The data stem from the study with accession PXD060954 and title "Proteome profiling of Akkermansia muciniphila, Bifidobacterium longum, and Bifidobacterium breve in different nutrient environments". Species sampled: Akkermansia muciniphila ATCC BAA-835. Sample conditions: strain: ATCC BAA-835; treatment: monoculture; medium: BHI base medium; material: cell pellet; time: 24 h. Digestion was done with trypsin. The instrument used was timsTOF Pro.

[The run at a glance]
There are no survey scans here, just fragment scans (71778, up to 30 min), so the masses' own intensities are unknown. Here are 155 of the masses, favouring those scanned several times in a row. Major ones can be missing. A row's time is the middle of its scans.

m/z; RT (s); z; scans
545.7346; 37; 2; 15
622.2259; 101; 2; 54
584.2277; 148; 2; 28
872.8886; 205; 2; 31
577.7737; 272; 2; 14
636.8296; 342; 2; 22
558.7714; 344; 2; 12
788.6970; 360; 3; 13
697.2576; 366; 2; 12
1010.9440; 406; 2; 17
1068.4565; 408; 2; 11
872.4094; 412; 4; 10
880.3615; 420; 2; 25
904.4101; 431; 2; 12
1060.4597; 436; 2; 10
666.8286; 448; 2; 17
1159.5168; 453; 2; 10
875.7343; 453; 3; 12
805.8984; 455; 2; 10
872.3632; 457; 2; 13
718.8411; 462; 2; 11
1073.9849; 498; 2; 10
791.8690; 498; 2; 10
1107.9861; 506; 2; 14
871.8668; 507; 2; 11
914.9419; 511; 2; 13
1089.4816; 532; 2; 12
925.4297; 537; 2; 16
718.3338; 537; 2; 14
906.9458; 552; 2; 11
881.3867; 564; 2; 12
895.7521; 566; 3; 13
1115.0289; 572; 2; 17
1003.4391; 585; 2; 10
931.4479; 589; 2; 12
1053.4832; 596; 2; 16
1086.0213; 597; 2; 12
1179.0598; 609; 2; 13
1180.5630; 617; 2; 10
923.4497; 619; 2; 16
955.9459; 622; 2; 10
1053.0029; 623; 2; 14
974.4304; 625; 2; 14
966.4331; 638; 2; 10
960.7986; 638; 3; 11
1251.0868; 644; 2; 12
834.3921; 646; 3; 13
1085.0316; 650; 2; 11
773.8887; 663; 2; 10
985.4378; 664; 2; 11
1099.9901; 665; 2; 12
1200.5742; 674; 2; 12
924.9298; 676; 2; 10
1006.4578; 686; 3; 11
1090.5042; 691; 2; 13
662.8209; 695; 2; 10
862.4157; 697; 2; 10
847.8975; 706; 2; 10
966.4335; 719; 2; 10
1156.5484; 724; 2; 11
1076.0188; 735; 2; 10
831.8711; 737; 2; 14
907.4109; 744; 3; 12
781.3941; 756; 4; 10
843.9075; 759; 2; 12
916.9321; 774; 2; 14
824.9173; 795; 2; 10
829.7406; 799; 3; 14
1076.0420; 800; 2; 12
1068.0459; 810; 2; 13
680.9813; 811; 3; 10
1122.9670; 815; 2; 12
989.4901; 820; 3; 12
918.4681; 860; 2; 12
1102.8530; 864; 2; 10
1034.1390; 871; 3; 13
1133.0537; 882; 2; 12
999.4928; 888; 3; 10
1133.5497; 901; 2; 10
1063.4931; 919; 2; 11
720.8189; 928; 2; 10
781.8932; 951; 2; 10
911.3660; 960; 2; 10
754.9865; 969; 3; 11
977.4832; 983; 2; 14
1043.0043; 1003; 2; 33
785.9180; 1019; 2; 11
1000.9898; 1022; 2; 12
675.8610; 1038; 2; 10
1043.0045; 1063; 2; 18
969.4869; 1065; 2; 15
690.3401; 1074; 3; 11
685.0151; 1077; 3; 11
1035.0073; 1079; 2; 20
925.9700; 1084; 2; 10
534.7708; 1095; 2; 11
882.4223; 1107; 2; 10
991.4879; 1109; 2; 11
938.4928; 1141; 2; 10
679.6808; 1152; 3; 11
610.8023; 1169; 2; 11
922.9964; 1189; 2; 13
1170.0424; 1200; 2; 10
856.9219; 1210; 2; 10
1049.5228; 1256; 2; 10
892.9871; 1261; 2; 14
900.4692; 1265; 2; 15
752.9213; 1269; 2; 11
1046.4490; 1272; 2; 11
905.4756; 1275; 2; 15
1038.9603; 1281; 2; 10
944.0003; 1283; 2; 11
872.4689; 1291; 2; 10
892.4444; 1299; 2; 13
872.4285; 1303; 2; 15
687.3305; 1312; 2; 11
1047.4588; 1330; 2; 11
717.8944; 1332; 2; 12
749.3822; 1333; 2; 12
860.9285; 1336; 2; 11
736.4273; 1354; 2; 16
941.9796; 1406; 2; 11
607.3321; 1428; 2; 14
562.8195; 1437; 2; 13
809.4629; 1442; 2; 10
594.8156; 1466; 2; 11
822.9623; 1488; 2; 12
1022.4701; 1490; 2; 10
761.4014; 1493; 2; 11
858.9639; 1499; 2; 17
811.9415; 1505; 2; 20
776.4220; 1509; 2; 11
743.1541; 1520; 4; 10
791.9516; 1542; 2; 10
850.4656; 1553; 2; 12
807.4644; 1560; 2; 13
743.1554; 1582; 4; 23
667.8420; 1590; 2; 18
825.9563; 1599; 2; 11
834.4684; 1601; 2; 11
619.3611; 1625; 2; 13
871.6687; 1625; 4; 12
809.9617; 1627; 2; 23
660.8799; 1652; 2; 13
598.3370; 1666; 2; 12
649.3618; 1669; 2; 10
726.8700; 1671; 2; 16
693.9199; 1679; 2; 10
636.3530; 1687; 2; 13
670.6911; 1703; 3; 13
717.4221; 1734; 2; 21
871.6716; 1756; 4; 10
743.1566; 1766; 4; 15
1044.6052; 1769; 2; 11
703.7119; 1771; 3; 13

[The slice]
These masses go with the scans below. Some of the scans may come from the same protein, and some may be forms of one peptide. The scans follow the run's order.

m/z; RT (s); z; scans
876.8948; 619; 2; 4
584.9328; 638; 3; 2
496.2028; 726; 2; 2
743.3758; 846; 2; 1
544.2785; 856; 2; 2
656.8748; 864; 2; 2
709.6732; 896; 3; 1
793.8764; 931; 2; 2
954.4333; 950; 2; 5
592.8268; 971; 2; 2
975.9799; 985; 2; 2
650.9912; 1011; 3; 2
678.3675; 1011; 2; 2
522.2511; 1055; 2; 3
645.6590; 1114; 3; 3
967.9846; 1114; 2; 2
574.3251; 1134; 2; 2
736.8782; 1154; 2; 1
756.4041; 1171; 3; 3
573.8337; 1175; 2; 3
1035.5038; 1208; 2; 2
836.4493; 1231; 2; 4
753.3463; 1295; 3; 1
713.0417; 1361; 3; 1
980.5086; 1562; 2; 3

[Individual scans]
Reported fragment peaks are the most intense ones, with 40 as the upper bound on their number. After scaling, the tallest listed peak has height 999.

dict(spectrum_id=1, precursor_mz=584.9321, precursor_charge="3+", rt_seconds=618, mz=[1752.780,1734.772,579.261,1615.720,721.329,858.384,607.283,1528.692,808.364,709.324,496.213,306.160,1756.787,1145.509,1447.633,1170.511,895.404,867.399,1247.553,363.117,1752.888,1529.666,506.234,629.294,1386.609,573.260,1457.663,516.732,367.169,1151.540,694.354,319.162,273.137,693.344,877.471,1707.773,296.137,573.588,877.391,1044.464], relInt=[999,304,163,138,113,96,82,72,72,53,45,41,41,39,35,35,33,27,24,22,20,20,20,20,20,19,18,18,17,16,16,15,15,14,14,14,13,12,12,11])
Assignment: HSAAEVGGWHNTAEMR
Estimated confidence: very strong
Protein: DEAD/DEAH box helicase domain protein (Amuc_1575, B2ULK8)
Peak labels:
m/z 296.14: b3+
m/z 306.16: y2+
m/z 367.17: b4+
m/z 496.21: b5+
m/z 506.23: y4+
m/z 516.73: b10++
m/z 579.26: precursor-NH3+++
m/z 607.28: y5+
m/z 629.29: y11++
m/z 709.32: b8+
m/z 721.33: y6+
m/z 808.36: y15++
m/z 858.38: y7+
m/z 877.39: b9-H2O+
m/z 895.40: b9+
m/z 1044.46: y8+
m/z 1247.55: b12+
m/z 1386.61: y12+
m/z 1447.63: b14+
m/z 1457.66: y13+
m/z 1528.69: y14+
m/z 1615.72: y15+
m/z 1752.78: precursor+

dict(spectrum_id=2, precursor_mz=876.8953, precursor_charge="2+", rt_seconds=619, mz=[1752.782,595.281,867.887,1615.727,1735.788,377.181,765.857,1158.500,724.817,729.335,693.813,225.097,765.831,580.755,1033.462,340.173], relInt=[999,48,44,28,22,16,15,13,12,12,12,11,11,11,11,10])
Assignment: HSAAEVGGWHNTAEMR
Estimated confidence: strong
Protein: DEAD/DEAH box helicase domain protein (Amuc_1575, B2ULK8)
Peak labels:
m/z 225.10: b2+
m/z 595.28: b6+
m/z 693.81: y12++
m/z 729.34: y13++
m/z 867.89: precursor-H2O++
m/z 1158.50: y10+
m/z 1615.73: y15+
m/z 1752.78: precursor+

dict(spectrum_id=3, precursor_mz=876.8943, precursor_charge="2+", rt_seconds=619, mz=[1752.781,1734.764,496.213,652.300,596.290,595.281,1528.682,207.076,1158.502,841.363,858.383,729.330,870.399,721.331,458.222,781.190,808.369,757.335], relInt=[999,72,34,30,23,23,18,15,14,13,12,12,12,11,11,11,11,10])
Same neutral mass as scan 1, in a different charge state and at about the same time. Shared peaks include scan 1's b5+, y6+, y7+, y14+ and y15++.
Assignment: HSAAEVGGWHNTAEMR
Estimated confidence: strong
Protein: DEAD/DEAH box helicase domain protein (Amuc_1575, B2ULK8)
Peak labels:
m/z 496.21: b5+
m/z 595.28: b6+
m/z 652.30: b7+
m/z 721.33: y6+
m/z 729.33: y13++
m/z 808.37: y15++
m/z 841.36: y7-NH3+
m/z 858.38: y7+
m/z 1158.50: y10+
m/z 1528.68: y14+
m/z 1752.78: precursor+

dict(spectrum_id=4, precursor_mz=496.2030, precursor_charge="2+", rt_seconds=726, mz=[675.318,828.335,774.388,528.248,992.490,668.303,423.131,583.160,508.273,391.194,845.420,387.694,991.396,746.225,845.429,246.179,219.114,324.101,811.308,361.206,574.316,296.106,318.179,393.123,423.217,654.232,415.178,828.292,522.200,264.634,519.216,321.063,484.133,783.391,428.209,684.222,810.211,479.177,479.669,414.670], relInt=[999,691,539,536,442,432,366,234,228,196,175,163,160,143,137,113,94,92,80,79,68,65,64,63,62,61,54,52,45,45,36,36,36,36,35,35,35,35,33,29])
Assignment: YC(cam)C(cam)FDVK
Estimated confidence: very strong
Protein: DEAD/DEAH box helicase domain protein (Amuc_1575, B2ULK8)
Peak labels:
m/z 246.18: y2+
m/z 296.11: a2+
m/z 324.10: b2+
m/z 361.21: y3+
m/z 414.67: y6++
m/z 423.13: int C(cam)FD
m/z 484.13: b3+
m/z 508.27: y4+
m/z 522.20: int C(cam)FDV
m/z 583.16: int C(cam)C(cam)FD
m/z 668.30: y5+
m/z 746.23: b5+
m/z 811.31: y6-NH3+
m/z 828.34: y6+
m/z 991.40: precursor+

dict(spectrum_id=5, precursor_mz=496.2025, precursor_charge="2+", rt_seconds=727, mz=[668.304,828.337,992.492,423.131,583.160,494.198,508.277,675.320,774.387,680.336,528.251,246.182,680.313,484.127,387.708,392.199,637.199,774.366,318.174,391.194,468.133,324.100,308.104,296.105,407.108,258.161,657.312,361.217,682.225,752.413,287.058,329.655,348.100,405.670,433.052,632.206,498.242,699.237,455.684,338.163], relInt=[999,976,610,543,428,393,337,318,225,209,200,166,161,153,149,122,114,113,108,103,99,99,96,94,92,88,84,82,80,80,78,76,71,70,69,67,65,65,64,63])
The same precursor as scan 4 and at about the same time. The peaks in common include scan 4's b2+, b3+, y2+, y4+, y5+ and y6+.
Assignment: YC(cam)C(cam)FDVK
Estimated confidence: strong
Protein: DEAD/DEAH box helicase domain protein (Amuc_1575, B2ULK8)
Peak labels:
m/z 246.18: y2+
m/z 296.11: a2+
m/z 324.10: b2+
m/z 405.67: y6-H2O++
m/z 423.13: int C(cam)FD
m/z 468.13: int C(cam)C(cam)F
m/z 484.13: b3+
m/z 508.28: y4+
m/z 583.16: int C(cam)C(cam)FD
m/z 668.30: y5+
m/z 828.34: y6+

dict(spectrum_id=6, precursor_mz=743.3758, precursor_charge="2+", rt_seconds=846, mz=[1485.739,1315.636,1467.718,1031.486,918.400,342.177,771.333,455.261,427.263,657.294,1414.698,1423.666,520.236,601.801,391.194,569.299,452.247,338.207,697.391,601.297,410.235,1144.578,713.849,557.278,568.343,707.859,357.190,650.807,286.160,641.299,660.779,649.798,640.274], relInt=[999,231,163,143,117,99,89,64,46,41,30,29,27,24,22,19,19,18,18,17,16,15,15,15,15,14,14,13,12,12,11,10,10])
Assignment: AVNGILFNHESER
Estimated confidence: very strong
Protein: GDP-mannose 4,6-dehydratase (gmd, B2URI9)
Peak labels:
m/z 342.18: b4+
m/z 391.19: y3+
m/z 427.26: a5+
m/z 455.26: b5+
m/z 520.24: y4+
m/z 568.34: b6+
m/z 601.30: y10++
m/z 601.80: y10++ iso1
m/z 640.27: y5-NH3+
m/z 649.80: y11-NH3++
m/z 657.29: y5+
m/z 697.39: b7-H2O+
m/z 707.86: y12++
m/z 771.33: y6+
m/z 918.40: y7+
m/z 1031.49: y8+
m/z 1144.58: y9+
m/z 1315.64: y11+
m/z 1414.70: y12+
m/z 1485.74: precursor+

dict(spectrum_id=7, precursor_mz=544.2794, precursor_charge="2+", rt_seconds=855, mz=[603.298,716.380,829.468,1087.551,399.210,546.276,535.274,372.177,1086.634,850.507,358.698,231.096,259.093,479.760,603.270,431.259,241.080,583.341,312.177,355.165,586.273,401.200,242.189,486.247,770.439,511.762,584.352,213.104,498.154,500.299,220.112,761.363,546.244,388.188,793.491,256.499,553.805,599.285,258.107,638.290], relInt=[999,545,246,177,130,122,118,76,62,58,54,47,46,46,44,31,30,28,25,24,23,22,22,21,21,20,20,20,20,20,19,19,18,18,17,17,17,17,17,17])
Assignment: EELLGFSHR
Estimated confidence: very strong
Protein: YD repeat protein (Amuc_0983, B2UQS7)
Peak labels:
m/z 231.10: a2+
m/z 241.08: b2-H2O+
m/z 259.09: b2+
m/z 312.18: y2+
m/z 358.70: y6++
m/z 372.18: b3+
m/z 399.21: y3+
m/z 479.76: y8++
m/z 535.27: precursor-H2O++
m/z 546.28: y4+
m/z 586.27: y5-NH3+
m/z 603.30: y5+
m/z 716.38: y6+
m/z 829.47: y7+
m/z 1087.55: precursor+

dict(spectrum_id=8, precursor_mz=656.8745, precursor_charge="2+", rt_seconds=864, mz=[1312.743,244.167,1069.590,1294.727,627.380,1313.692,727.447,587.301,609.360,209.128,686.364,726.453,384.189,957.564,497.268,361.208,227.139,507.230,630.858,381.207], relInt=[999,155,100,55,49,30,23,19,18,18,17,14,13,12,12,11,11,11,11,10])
Assignment: KTGNILVEVDPK
Estimated confidence: strong
Protein: GDP-mannose 4,6-dehydratase (gmd, B2URI9)
Peak labels:
m/z 227.14: y2-NH3+
m/z 244.17: y2+
m/z 384.19: b4-NH3+
m/z 497.27: b5-NH3+
m/z 587.30: y5+
m/z 609.36: b6-H2O+
m/z 627.38: b6+
m/z 686.36: y6+
m/z 726.45: b7+
m/z 1069.59: b10+
m/z 1312.74: precursor+

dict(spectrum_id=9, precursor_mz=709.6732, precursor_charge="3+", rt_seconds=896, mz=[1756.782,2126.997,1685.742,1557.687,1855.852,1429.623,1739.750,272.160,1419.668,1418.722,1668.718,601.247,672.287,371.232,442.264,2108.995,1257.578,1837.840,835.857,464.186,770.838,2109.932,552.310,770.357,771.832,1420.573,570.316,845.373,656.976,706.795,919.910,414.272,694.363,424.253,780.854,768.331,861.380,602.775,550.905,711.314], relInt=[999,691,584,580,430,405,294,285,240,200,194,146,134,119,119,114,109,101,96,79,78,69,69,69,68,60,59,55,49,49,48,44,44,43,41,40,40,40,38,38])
Assignment: TGLVAQQGDLNQMVAHC(cam)ER
Estimated confidence: very strong
Protein: Glycosyl transferase group 1 (Amuc_0759, B2UQ60)
Peak labels:
m/z 272.16: b3+
m/z 371.23: b4+
m/z 414.27: a5+
m/z 424.25: b5-H2O+
m/z 442.26: b5+
m/z 464.19: y3+
m/z 552.31: b6-H2O+
m/z 570.32: b6+
m/z 601.25: y4+
m/z 672.29: y5+
m/z 770.84: y13-NH3++
m/z 919.91: y16-NH3++
m/z 1257.58: y10+
m/z 1429.62: y12+
m/z 1557.69: y13+
m/z 1668.72: y14-NH3+
m/z 1685.74: y14+
m/z 1739.75: y15-NH3+
m/z 1756.78: y15+
m/z 1837.84: y16-H2O+
m/z 1855.85: y16+
m/z 2127.00: precursor+

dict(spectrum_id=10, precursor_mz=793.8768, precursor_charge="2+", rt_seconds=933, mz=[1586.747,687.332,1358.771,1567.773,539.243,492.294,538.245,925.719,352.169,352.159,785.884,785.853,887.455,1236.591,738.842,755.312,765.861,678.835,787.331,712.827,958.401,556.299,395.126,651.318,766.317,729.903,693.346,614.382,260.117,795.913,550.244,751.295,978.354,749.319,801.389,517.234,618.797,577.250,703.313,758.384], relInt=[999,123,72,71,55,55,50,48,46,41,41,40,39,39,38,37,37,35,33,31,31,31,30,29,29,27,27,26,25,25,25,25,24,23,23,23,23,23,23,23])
Assignment: DVHWYGAEHGFIR
Estimated confidence: strong
Protein: DEAD/DEAH box helicase domain protein (Amuc_1575, B2ULK8)
Peak labels:
m/z 352.16: b3+
m/z 492.29: y4+
m/z 538.25: b4+
m/z 758.38: y6+
m/z 958.40: b8+
m/z 1586.75: precursor+

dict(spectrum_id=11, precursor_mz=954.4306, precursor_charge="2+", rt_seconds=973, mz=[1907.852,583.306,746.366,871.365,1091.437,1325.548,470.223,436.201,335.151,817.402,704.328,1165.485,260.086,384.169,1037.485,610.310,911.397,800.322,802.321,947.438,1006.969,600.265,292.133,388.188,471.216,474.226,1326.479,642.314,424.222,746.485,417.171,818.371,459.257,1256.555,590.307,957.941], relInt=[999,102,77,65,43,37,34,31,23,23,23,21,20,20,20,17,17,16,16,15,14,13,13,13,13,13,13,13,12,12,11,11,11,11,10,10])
Assignment: unidentified

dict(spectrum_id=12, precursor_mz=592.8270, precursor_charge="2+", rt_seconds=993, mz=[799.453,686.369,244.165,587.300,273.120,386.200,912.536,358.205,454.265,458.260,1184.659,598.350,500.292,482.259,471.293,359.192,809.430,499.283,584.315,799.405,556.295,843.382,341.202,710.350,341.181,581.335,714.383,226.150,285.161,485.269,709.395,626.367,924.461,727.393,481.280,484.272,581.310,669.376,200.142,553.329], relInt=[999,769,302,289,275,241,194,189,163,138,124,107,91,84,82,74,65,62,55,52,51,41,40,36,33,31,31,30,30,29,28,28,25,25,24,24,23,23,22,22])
Compared with scan 8, this peptide measures about 128.10 Da lighter. Recurring here: that scan's y2+, y5+ and y6+. Shifted by that mass: scan 8's b6+ to 499.28 (b5+ here), b7+ to 598.35 (b6+ here).
Assignment: TGNILVEVDPK
Estimated confidence: very strong
Protein: GDP-mannose 4,6-dehydratase (gmd, B2URI9)
Peak labels:
m/z 244.17: y2+
m/z 273.12: b3+
m/z 341.18: y3-H2O+
m/z 358.21: a4+
m/z 359.19: y3+
m/z 386.20: b4+
m/z 458.26: y4+
m/z 471.29: a5+
m/z 481.28: b5-H2O+
m/z 482.26: b5-NH3+
m/z 499.28: b5+
m/z 581.34: b6-NH3+
m/z 584.32: precursor-NH3++
m/z 587.30: y5+
m/z 598.35: b6+
m/z 686.37: y6+
m/z 709.40: b7-H2O+
m/z 727.39: b7+
m/z 799.45: y7+
m/z 809.43: b8-NH3+
m/z 912.54: y8+
m/z 924.46: b9-NH3+

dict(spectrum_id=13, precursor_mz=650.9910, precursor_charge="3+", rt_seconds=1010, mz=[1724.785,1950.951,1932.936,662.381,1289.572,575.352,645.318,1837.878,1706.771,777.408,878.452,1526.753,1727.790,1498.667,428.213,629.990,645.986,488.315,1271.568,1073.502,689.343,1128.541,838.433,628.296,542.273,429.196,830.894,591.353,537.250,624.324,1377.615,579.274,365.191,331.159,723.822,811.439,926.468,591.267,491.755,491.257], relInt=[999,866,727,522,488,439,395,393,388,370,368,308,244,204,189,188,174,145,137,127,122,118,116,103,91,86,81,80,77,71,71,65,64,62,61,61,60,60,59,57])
Assignment: LINLHYGDM(ox)TDSSSLIR
Estimated confidence: very strong
Protein: GDP-mannose 4,6-dehydratase (gmd, B2URI9)
Peak labels:
m/z 365.19: int NLH
m/z 488.32: y4+
m/z 537.25: b9++
m/z 575.35: y5+
m/z 579.27: b10-NH3++
m/z 591.35: b5+
m/z 645.32: precursor-NH3+++
m/z 662.38: y6+
m/z 723.82: b13-NH3++
m/z 777.41: y7+
m/z 811.44: b7+
m/z 878.45: y8+
m/z 926.47: b8+
m/z 1073.50: b9+
m/z 1271.57: b11-H2O+
m/z 1289.57: b11+
m/z 1706.77: y15-H2O+
m/z 1724.79: y15+
m/z 1837.88: y16+
m/z 1950.95: precursor+

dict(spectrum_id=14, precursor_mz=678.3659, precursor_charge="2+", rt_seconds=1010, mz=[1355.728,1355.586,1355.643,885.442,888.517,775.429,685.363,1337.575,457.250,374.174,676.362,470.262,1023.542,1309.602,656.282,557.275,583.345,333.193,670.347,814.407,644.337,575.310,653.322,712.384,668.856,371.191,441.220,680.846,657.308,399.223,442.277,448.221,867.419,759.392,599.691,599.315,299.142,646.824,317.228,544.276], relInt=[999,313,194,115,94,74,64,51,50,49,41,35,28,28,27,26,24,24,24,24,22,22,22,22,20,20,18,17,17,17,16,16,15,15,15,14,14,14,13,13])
Assignment: KGGQVELPVDWK
Estimated confidence: weak
Protein: DEAD/DEAH box helicase domain protein (Amuc_1575, B2ULK8), if the peptide is right
Peak labels:
m/z 333.19: y2+
m/z 448.22: y3+
m/z 599.32: b6+
m/z 644.34: y5+
m/z 1023.54: b10+
m/z 1355.73: precursor+
Apparently also in the isolation window: LMEVAELDPQGR, 2+, precursor 679.34. Ions: b3+ 374.17, y4+ 457.25, y6+ 685.36, y7+ 814.41, y8+ 885.44

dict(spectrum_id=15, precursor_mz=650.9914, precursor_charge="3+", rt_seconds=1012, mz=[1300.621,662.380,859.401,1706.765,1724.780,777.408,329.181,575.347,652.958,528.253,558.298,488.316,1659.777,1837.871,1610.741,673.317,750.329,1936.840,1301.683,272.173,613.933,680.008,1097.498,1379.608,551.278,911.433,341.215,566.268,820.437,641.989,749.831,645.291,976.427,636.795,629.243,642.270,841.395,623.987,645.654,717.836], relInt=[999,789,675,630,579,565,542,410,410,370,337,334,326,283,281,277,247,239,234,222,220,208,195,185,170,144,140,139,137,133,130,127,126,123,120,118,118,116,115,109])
Same precursor as scan 13 and at about the same time. Recurring here: that scan's y4+, y5+, y6+, y7+, y15+ and y16+.
Assignment: LINLHYGDM(ox)TDSSSLIR
Estimated confidence: strong
Protein: GDP-mannose 4,6-dehydratase (gmd, B2URI9)
Peak labels:
m/z 341.22: b3+
m/z 488.32: y4+
m/z 528.25: b9-H2O++
m/z 575.35: y5+
m/z 645.29: b11++
m/z 662.38: y6+
m/z 777.41: y7+
m/z 1610.74: y14+
m/z 1706.77: y15-H2O+
m/z 1724.78: y15+
m/z 1837.87: y16+

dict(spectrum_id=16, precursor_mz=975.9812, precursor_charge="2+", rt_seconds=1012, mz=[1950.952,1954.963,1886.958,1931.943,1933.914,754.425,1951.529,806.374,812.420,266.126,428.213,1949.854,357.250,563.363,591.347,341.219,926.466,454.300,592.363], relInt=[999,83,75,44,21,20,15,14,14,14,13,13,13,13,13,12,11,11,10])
Assignment: LINLHYGDM(ox)TDSSSLIR
Estimated confidence: strong
Protein: GDP-mannose 4,6-dehydratase (gmd, B2URI9)
Peak labels:
m/z 341.22: b3+
m/z 454.30: b4+
m/z 754.43: b6+
m/z 926.47: b8+
m/z 1950.95: precursor+

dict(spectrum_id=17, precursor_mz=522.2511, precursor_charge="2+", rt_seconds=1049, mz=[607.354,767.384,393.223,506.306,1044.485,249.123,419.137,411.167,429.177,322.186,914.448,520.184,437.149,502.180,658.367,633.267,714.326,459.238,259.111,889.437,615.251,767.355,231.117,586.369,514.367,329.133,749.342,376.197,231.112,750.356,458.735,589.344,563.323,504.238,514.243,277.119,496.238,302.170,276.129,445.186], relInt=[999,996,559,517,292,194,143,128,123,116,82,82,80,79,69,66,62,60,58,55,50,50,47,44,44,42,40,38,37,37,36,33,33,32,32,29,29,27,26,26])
Assignment: EFC(cam)TLAFR
Estimated confidence: very strong
Protein: GDP-mannose 4,6-dehydratase (gmd, B2URI9)
Peak labels:
m/z 249.12: a2+
m/z 277.12: b2+
m/z 322.19: y2+
m/z 376.20: y3-NH3+
m/z 393.22: y3+
m/z 419.14: b3-H2O+
m/z 437.15: b3+
m/z 506.31: y4+
m/z 520.18: b4-H2O+
m/z 589.34: y5-H2O+
m/z 607.35: y5+
m/z 633.27: b5-H2O+
m/z 750.36: y6-NH3+
m/z 767.38: y6+
m/z 914.45: y7+

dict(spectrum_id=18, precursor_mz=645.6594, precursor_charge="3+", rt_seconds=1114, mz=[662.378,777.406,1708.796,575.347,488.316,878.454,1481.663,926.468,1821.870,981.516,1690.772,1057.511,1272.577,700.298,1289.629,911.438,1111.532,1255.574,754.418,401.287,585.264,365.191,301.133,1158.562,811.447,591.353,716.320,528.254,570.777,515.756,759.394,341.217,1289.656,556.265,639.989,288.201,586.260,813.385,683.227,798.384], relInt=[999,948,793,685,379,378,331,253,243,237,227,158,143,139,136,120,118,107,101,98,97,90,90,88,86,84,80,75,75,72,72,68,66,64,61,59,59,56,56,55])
Relative to scan 16, this peptide measures about 15.99 Da lighter. Recurring here: that scan's b3+, b6+ and b8+.
Assignment: LINLHYGDMTDSSSLIR
Estimated confidence: very strong
Protein: GDP-mannose 4,6-dehydratase (gmd, B2URI9)
Peak labels:
m/z 288.20: y2+
m/z 341.22: b3+
m/z 365.19: int NLH
m/z 401.29: y3+
m/z 488.32: y4+
m/z 528.25: int NLHY
m/z 570.78: b10-H2O++
m/z 575.35: y5+
m/z 591.35: b5+
m/z 639.99: precursor-NH3+++
m/z 662.38: y6+
m/z 754.42: b6+
m/z 759.39: y7-H2O+
m/z 777.41: y7+
m/z 811.45: b7+
m/z 878.45: y8+
m/z 911.44: y16++
m/z 926.47: b8+
m/z 1057.51: b9+
m/z 1158.56: b10+
m/z 1255.57: b11-H2O+
m/z 1481.66: y13+
m/z 1690.77: y15-H2O+
m/z 1708.80: y15+
m/z 1821.87: y16+

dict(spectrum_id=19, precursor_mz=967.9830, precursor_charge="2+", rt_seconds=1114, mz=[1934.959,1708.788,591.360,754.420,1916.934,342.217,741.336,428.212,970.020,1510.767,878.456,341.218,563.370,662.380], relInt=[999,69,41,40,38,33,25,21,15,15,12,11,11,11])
Same neutral mass as scan 18, at another charge and at about the same time. Recurring here: scan 18's b3+, b5+, b6+, y6+, y8+ and y15+.
Assignment: LINLHYGDMTDSSSLIR
Estimated confidence: strong
Protein: GDP-mannose 4,6-dehydratase (gmd, B2URI9)
Peak labels:
m/z 341.22: b3+
m/z 591.36: b5+
m/z 662.38: y6+
m/z 741.34: y13++
m/z 754.42: b6+
m/z 878.46: y8+
m/z 1708.79: y15+
m/z 1934.96: precursor+

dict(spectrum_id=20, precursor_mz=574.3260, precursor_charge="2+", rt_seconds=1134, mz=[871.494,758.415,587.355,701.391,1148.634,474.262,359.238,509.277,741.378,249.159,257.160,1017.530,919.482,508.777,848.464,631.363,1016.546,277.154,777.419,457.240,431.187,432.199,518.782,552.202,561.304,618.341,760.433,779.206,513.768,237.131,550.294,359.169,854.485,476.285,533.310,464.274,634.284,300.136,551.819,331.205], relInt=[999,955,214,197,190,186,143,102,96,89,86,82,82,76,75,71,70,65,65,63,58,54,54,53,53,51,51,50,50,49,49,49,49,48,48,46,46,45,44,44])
Assignment: LYLGNLN(deam)ALR
Estimated confidence: very strong
Protein: GDP-mannose 4,6-dehydratase (gmd, B2URI9)
Peak labels:
m/z 249.16: a2+
m/z 277.15: b2+
m/z 359.24: y3+
m/z 457.24: y4-NH3+
m/z 474.26: y4+
m/z 509.28: y9-NH3++
m/z 533.31: a5+
m/z 561.30: b5+
m/z 587.36: y5+
m/z 701.39: y6+
m/z 741.38: y7-NH3+
m/z 758.42: y7+
m/z 854.49: y8-NH3+
m/z 871.49: y8+
m/z 1017.53: y9-NH3+

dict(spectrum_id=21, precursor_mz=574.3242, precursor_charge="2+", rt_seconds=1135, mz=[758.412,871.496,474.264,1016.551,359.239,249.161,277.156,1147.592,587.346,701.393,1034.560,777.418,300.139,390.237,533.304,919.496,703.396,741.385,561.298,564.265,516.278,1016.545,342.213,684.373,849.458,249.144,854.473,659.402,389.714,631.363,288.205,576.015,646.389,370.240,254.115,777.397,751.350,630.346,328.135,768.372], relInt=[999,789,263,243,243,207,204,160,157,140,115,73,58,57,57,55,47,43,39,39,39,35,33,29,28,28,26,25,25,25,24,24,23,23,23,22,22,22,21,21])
The same precursor as scan 20 and at about the same time. Shared peaks include that scan's b2+, b5+, y3+, y4+, y5+, y6+, y7+ and y8+.
Assignment: LYLGNLN(deam)ALR
Estimated confidence: very strong
Protein: GDP-mannose 4,6-dehydratase (gmd, B2URI9)
Peak labels:
m/z 249.16: a2+
m/z 277.16: b2+
m/z 288.21: y2+
m/z 342.21: y3-NH3+
m/z 359.24: y3+
m/z 390.24: b3+
m/z 474.26: y4+
m/z 533.30: a5+
m/z 561.30: b5+
m/z 587.35: y5+
m/z 684.37: y6-NH3+
m/z 701.39: y6+
m/z 741.39: y7-NH3+
m/z 758.41: y7+
m/z 854.47: y8-NH3+
m/z 871.50: y8+
m/z 1034.56: y9+

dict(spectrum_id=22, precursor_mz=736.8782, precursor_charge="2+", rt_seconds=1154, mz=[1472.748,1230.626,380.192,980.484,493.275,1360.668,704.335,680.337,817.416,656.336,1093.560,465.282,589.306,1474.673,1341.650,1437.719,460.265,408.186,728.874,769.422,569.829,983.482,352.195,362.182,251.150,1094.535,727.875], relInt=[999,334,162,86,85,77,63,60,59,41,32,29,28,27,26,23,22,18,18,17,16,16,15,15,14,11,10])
Assignment: IEHLYLDEWVR
Estimated confidence: very strong
Protein: GDP-mannose 4,6-dehydratase (gmd, B2URI9)
Peak labels:
m/z 251.15: int HL
m/z 352.20: a3+
m/z 362.18: b3-H2O+
m/z 380.19: b3+
m/z 460.27: y3+
m/z 465.28: a4+
m/z 493.28: b4+
m/z 589.31: y4+
m/z 656.34: b5+
m/z 680.34: y10++
m/z 704.34: y5+
m/z 727.88: precursor-H2O++
m/z 769.42: b6+
m/z 817.42: y6+
m/z 980.48: y7+
m/z 1093.56: y8+
m/z 1230.63: y9+
m/z 1341.65: y10-H2O+
m/z 1472.75: precursor+

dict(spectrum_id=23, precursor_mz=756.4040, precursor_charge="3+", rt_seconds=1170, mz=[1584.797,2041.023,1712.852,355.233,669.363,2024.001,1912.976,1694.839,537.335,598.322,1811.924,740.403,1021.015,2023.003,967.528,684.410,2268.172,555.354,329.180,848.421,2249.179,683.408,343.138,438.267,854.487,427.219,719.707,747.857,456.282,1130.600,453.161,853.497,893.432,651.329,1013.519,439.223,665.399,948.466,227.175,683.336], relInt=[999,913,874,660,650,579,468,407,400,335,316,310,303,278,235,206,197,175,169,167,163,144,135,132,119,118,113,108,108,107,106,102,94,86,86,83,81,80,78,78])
Assignment: IIQTVQPDEIYNLAAQSHVK
Estimated confidence: very strong
Protein: GDP-mannose 4,6-dehydratase (gmd, B2URI9)
Peak labels:
m/z 227.18: b2+
m/z 329.18: int QTV
m/z 355.23: b3+
m/z 438.27: b4-H2O+
m/z 456.28: b4+
m/z 537.34: b5-H2O+
m/z 555.35: b5+
m/z 598.32: y5+
m/z 665.40: b6-H2O+
m/z 669.36: y6+
m/z 683.41: b6+
m/z 740.40: y7+
m/z 848.42: y15-NH3++
m/z 853.50: y8+
m/z 948.47: y17-NH3++
m/z 967.53: y9+
m/z 1021.02: y18++
m/z 1130.60: y10+
m/z 1584.80: y14+
m/z 1694.84: y15-H2O+
m/z 1712.85: y15+
m/z 1811.92: y16+
m/z 1912.98: y17+
m/z 2023.00: y18-H2O+
m/z 2024.00: y18-NH3+
m/z 2041.02: y18+

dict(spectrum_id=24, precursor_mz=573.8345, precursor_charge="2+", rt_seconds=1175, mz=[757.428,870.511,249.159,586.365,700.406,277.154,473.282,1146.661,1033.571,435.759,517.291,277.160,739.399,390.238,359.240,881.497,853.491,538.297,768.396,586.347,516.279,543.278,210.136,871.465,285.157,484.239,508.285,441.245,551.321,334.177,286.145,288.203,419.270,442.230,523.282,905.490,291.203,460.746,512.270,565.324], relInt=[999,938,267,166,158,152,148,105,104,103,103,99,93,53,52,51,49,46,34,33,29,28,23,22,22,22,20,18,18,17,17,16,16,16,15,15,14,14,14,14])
Relative to scan 21, the neutral mass is about 0.98 Da lighter. The peaks in common include that scan's b2+, b3+, y2+ and y3+. Moved by the same mass: scan 21's y4+ to 473.28, y5+ to 586.37, y6+ to 700.41, y7+ to 757.43, y8+ to 870.51.
Assignment: LYLGNLNALR
Estimated confidence: very strong
Protein: GDP-mannose 4,6-dehydratase (gmd, B2URI9)
Peak labels:
m/z 249.16: a2+
m/z 277.15: b2+
m/z 285.16: int LGN
m/z 288.20: y2+
m/z 334.18: int YLG
m/z 359.24: y3+
m/z 390.24: b3+
m/z 435.76: y8++
m/z 473.28: y4+
m/z 517.29: y9++
m/z 565.32: precursor-NH3++
m/z 586.37: y5+
m/z 700.41: y6+
m/z 757.43: y7+
m/z 853.49: y8-NH3+
m/z 870.51: y8+
m/z 1033.57: y9+
m/z 1146.66: precursor+

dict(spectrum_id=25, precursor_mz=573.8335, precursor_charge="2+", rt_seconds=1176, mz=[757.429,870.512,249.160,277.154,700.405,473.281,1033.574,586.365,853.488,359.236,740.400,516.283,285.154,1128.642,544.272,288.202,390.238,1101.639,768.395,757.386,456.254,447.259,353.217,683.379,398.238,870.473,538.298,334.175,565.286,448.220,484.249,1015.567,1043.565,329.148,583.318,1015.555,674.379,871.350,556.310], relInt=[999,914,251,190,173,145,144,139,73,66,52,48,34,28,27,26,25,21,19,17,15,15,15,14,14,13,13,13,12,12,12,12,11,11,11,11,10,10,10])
The same precursor as scan 24 and at about the same time. Recurring here: that scan's y2+, y3+, y4+, y5+, y6+, y7+, y8+ and y9+.
Assignment: LYLGNLNALR
Estimated confidence: very strong
Protein: GDP-mannose 4,6-dehydratase (gmd, B2URI9)
Peak labels:
m/z 249.16: a2+
m/z 277.15: b2+
m/z 285.15: int LGN
m/z 288.20: y2+
m/z 334.18: int YLG
m/z 359.24: y3+
m/z 390.24: b3+
m/z 398.24: int LGNL
m/z 447.26: b4+
m/z 448.22: int YLGN
m/z 456.25: y4-NH3+
m/z 473.28: y4+
m/z 544.27: b5-NH3+
m/z 586.37: y5+
m/z 674.38: b6+
m/z 683.38: y6-NH3+
m/z 700.41: y6+
m/z 740.40: y7-NH3+
m/z 757.43: y7+
m/z 853.49: y8-NH3+
m/z 870.51: y8+
m/z 1033.57: y9+

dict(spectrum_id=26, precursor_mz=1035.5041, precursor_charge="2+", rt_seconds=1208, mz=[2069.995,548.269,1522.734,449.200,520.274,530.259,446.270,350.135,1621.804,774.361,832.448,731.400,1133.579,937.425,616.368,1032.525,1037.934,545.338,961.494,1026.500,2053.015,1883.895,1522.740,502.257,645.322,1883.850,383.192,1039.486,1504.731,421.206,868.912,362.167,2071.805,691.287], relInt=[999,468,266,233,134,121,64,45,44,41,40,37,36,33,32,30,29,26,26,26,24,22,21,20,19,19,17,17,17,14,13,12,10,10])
Assignment: VSFDVPEYTAETDAVGTLR
Estimated confidence: very strong
Protein: GDP-mannose 4,6-dehydratase (gmd, B2URI9)
Peak labels:
m/z 350.14: int SFD
m/z 362.17: int FDV
m/z 421.21: a4+
m/z 446.27: y4+
m/z 449.20: b4+
m/z 520.27: a5+
m/z 530.26: b5-H2O+
m/z 545.34: y5+
m/z 548.27: b5+
m/z 616.37: y6+
m/z 645.32: b6+
m/z 691.29: int PEYTAE
m/z 731.40: y7+
m/z 774.36: b7+
m/z 832.45: y8+
m/z 868.91: y16++
m/z 937.43: b8+
m/z 961.49: y9+
m/z 1026.50: precursor-H2O++
m/z 1032.53: y10+
m/z 1133.58: y11+
m/z 1504.73: y14-H2O+
m/z 1522.74: y14+
m/z 1621.80: y15+
m/z 1883.90: y17+
m/z 2070.00: precursor+

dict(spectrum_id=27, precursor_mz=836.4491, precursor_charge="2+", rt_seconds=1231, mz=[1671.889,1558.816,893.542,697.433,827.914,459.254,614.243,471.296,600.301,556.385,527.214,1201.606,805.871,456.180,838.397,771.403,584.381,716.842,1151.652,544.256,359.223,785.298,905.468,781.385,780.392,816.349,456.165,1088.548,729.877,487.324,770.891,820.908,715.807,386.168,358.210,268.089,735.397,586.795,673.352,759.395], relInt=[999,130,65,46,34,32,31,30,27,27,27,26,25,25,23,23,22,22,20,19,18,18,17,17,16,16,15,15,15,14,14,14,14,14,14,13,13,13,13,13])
Assignment: IPFIIDQNEELVNK
Estimated confidence: strong
Protein: YD repeat protein (Amuc_0983, B2UQS7)
Peak labels:
m/z 358.21: b3+
m/z 471.30: b4+
m/z 556.39: a5+
m/z 584.38: b5+
m/z 771.40: y13-NH3++
m/z 1201.61: y10+
m/z 1558.82: y13+
m/z 1671.89: precursor+

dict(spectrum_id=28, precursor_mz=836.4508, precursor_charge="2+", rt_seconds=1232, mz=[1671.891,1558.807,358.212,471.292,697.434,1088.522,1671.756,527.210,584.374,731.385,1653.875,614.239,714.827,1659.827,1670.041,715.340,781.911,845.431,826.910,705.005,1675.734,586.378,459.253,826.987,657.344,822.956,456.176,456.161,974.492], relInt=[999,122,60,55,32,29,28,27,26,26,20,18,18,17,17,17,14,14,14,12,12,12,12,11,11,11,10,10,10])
The same precursor as scan 27 and at about the same time. The peaks in common include scan 27's b3+, b4+, b5+ and y13+.
Assignment: IPFIIDQNEELVNK
Estimated confidence: strong
Protein: YD repeat protein (Amuc_0983, B2UQS7)
Peak labels:
m/z 358.21: b3+
m/z 471.29: b4+
m/z 584.37: b5+
m/z 731.39: y6+
m/z 845.43: y7+
m/z 1088.52: y9+
m/z 1558.81: y13+
m/z 1671.89: precursor+

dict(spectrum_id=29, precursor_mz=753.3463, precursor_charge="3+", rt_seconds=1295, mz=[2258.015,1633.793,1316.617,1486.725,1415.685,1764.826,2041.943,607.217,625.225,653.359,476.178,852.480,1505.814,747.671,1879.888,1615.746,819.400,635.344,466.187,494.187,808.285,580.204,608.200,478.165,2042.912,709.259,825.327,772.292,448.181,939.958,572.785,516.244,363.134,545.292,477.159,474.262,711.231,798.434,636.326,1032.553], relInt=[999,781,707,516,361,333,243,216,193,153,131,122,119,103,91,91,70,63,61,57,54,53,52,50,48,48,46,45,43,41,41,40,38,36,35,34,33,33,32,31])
Assignment: ESYNMFAVN(deam)GILFNHESER
Estimated confidence: strong
Protein: GDP-mannose 4,6-dehydratase (gmd, B2URI9)
Peak labels:
m/z 476.18: b4-H2O+
m/z 477.16: b4-NH3+
m/z 494.19: b4+
m/z 516.24: y8++
m/z 572.79: y9++
m/z 607.22: b5-H2O+
m/z 608.20: b5-NH3+
m/z 625.23: b5+
m/z 747.67: precursor-NH3+++
m/z 772.29: b6+
m/z 825.33: b7-H2O+
m/z 1316.62: y11+
m/z 1415.69: y12+
m/z 1486.73: y13+
m/z 1633.79: y14+
m/z 1764.83: y15+
m/z 2041.94: y17+
m/z 2258.02: precursor+

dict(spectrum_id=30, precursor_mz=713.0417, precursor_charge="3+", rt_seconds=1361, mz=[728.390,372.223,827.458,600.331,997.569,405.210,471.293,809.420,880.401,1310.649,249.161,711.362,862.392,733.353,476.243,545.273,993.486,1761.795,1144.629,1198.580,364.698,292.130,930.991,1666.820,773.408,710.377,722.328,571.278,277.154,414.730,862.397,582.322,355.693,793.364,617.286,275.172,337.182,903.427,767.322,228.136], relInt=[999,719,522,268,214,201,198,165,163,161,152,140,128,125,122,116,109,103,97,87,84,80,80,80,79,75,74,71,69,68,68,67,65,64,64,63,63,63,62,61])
Assignment: IYQASTSELFGLVQEVPQK
Estimated confidence: very strong
Protein: GDP-mannose 4,6-dehydratase (gmd, B2URI9)
Peak labels:
m/z 249.16: a2+
m/z 275.17: y2+
m/z 277.15: b2+
m/z 292.13: int YQ
m/z 355.69: y6-H2O++
m/z 364.70: y6++
m/z 372.22: y3+
m/z 405.21: b3+
m/z 471.29: y4+
m/z 476.24: b4+
m/z 545.27: b5-H2O+
m/z 582.32: y5-H2O+
m/z 600.33: y5+
m/z 710.38: y6-H2O+
m/z 711.36: y6-NH3+
m/z 728.39: y6+
m/z 733.35: b7-H2O+
m/z 827.46: y7+
m/z 862.39: b8-H2O+
m/z 880.40: b8+
m/z 930.99: y17++
m/z 993.49: b9+
m/z 997.57: y9+
m/z 1144.63: y10+
m/z 1310.65: b12+
m/z 1666.82: b15+

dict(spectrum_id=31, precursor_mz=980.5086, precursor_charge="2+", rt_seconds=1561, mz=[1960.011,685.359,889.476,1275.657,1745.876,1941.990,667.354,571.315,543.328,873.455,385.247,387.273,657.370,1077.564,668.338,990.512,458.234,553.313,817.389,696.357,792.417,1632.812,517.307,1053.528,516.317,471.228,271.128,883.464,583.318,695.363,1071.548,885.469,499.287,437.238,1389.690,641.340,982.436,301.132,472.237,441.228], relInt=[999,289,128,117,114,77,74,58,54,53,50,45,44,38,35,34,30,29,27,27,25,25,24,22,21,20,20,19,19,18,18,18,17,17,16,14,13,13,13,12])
Assignment: TLLGWNPTSTPFEELVR
Estimated confidence: very strong
Protein: GDP-mannose 4,6-dehydratase (gmd, B2URI9)
Peak labels:
m/z 301.13: int WN
m/z 385.25: b4+
m/z 387.27: y3+
m/z 499.29: y4-NH3+
m/z 516.32: y4+
m/z 543.33: a5+
m/z 553.31: b5-H2O+
m/z 571.32: b5+
m/z 657.37: a6+
m/z 667.35: b6-H2O+
m/z 668.34: b6-NH3+
m/z 685.36: b6+
m/z 695.36: y12++
m/z 792.42: y6+
m/z 873.46: y15++
m/z 883.46: b8+
m/z 889.48: y7+
m/z 990.51: y8+
m/z 1053.53: b10-H2O+
m/z 1071.55: b10+
m/z 1077.56: y9+
m/z 1275.66: y11+
m/z 1389.69: y12+
m/z 1632.81: y14+
m/z 1745.88: y15+
m/z 1960.01: precursor+

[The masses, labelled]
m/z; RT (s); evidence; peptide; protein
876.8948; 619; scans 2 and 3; HSAAEVGGWHNTAEMR; DEAD/DEAH box helicase domain protein (B2ULK8)
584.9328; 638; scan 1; HSAAEVGGWHNTAEMR; DEAD/DEAH box helicase domain protein (B2ULK8)
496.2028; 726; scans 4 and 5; YC(cam)C(cam)FDVK; DEAD/DEAH box helicase domain protein (B2ULK8)
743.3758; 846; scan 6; AVNGILFNHESER; gmd
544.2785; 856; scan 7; EELLGFSHR; YD repeat protein (B2UQS7)
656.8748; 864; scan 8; KTGNILVEVDPK; gmd
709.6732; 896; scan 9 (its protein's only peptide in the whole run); TGLVAQQGDLNQMVAHC(cam)ER; Glycosyl transferase group 1 (B2UQ60) (rests on one peptide)
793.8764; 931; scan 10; DVHWYGAEHGFIR; DEAD/DEAH box helicase domain protein (B2ULK8)
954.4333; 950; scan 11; unlabelled; -
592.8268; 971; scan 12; TGNILVEVDPK; gmd
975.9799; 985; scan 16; LINLHYGDM(ox)TDSSSLIR; gmd
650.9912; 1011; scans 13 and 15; LINLHYGDM(ox)TDSSSLIR; gmd
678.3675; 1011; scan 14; KGGQVELPVDWK (uncertain); DEAD/DEAH box helicase domain protein (B2ULK8), if the peptide is right
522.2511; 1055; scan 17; EFC(cam)TLAFR; gmd
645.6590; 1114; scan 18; LINLHYGDMTDSSSLIR; gmd
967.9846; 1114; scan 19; LINLHYGDMTDSSSLIR; gmd
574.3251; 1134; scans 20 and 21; LYLGNLN(deam)ALR; gmd
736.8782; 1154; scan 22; IEHLYLDEWVR; gmd
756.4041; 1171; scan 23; IIQTVQPDEIYNLAAQSHVK; gmd
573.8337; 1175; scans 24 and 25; LYLGNLNALR; gmd
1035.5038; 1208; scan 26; VSFDVPEYTAETDAVGTLR; gmd
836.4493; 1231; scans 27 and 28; IPFIIDQNEELVNK; YD repeat protein (B2UQS7)
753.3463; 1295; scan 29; ESYNMFAVN(deam)GILFNHESER; gmd
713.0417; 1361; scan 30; IYQASTSELFGLVQEVPQK; gmd
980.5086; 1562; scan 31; TLLGWNPTSTPFEELVR; gmd

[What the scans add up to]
- Scans 1, 2, 3, 4, 5 and 10: 3 peptides of DEAD/DEAH box helicase domain protein (Amuc_1575, B2ULK8). These scans cover residues 13-28, 148-154 and 158-170 of its 187 residues. Scan 14 may belong here too.
- Scans 6, 8, 12, 13, 15, 16, 17, 18, 19, 20, 21, 22, 23, 24, 25, 26, 29, 30 and 31: 12 peptides of GDP-mannose 4,6-dehydratase (gmd, B2URI9). These scans cover residues 44-54, 61-116, 132-150, 177-195, 220-229, 265-272, 293-304 and 323-339 of its 355 residues.
- Scans 7, 27 and 28: 2 peptides of YD repeat protein (Amuc_0983, B2UQS7). These scans cover residues 1847-1855 and 1905-1918 of its 1929 residues.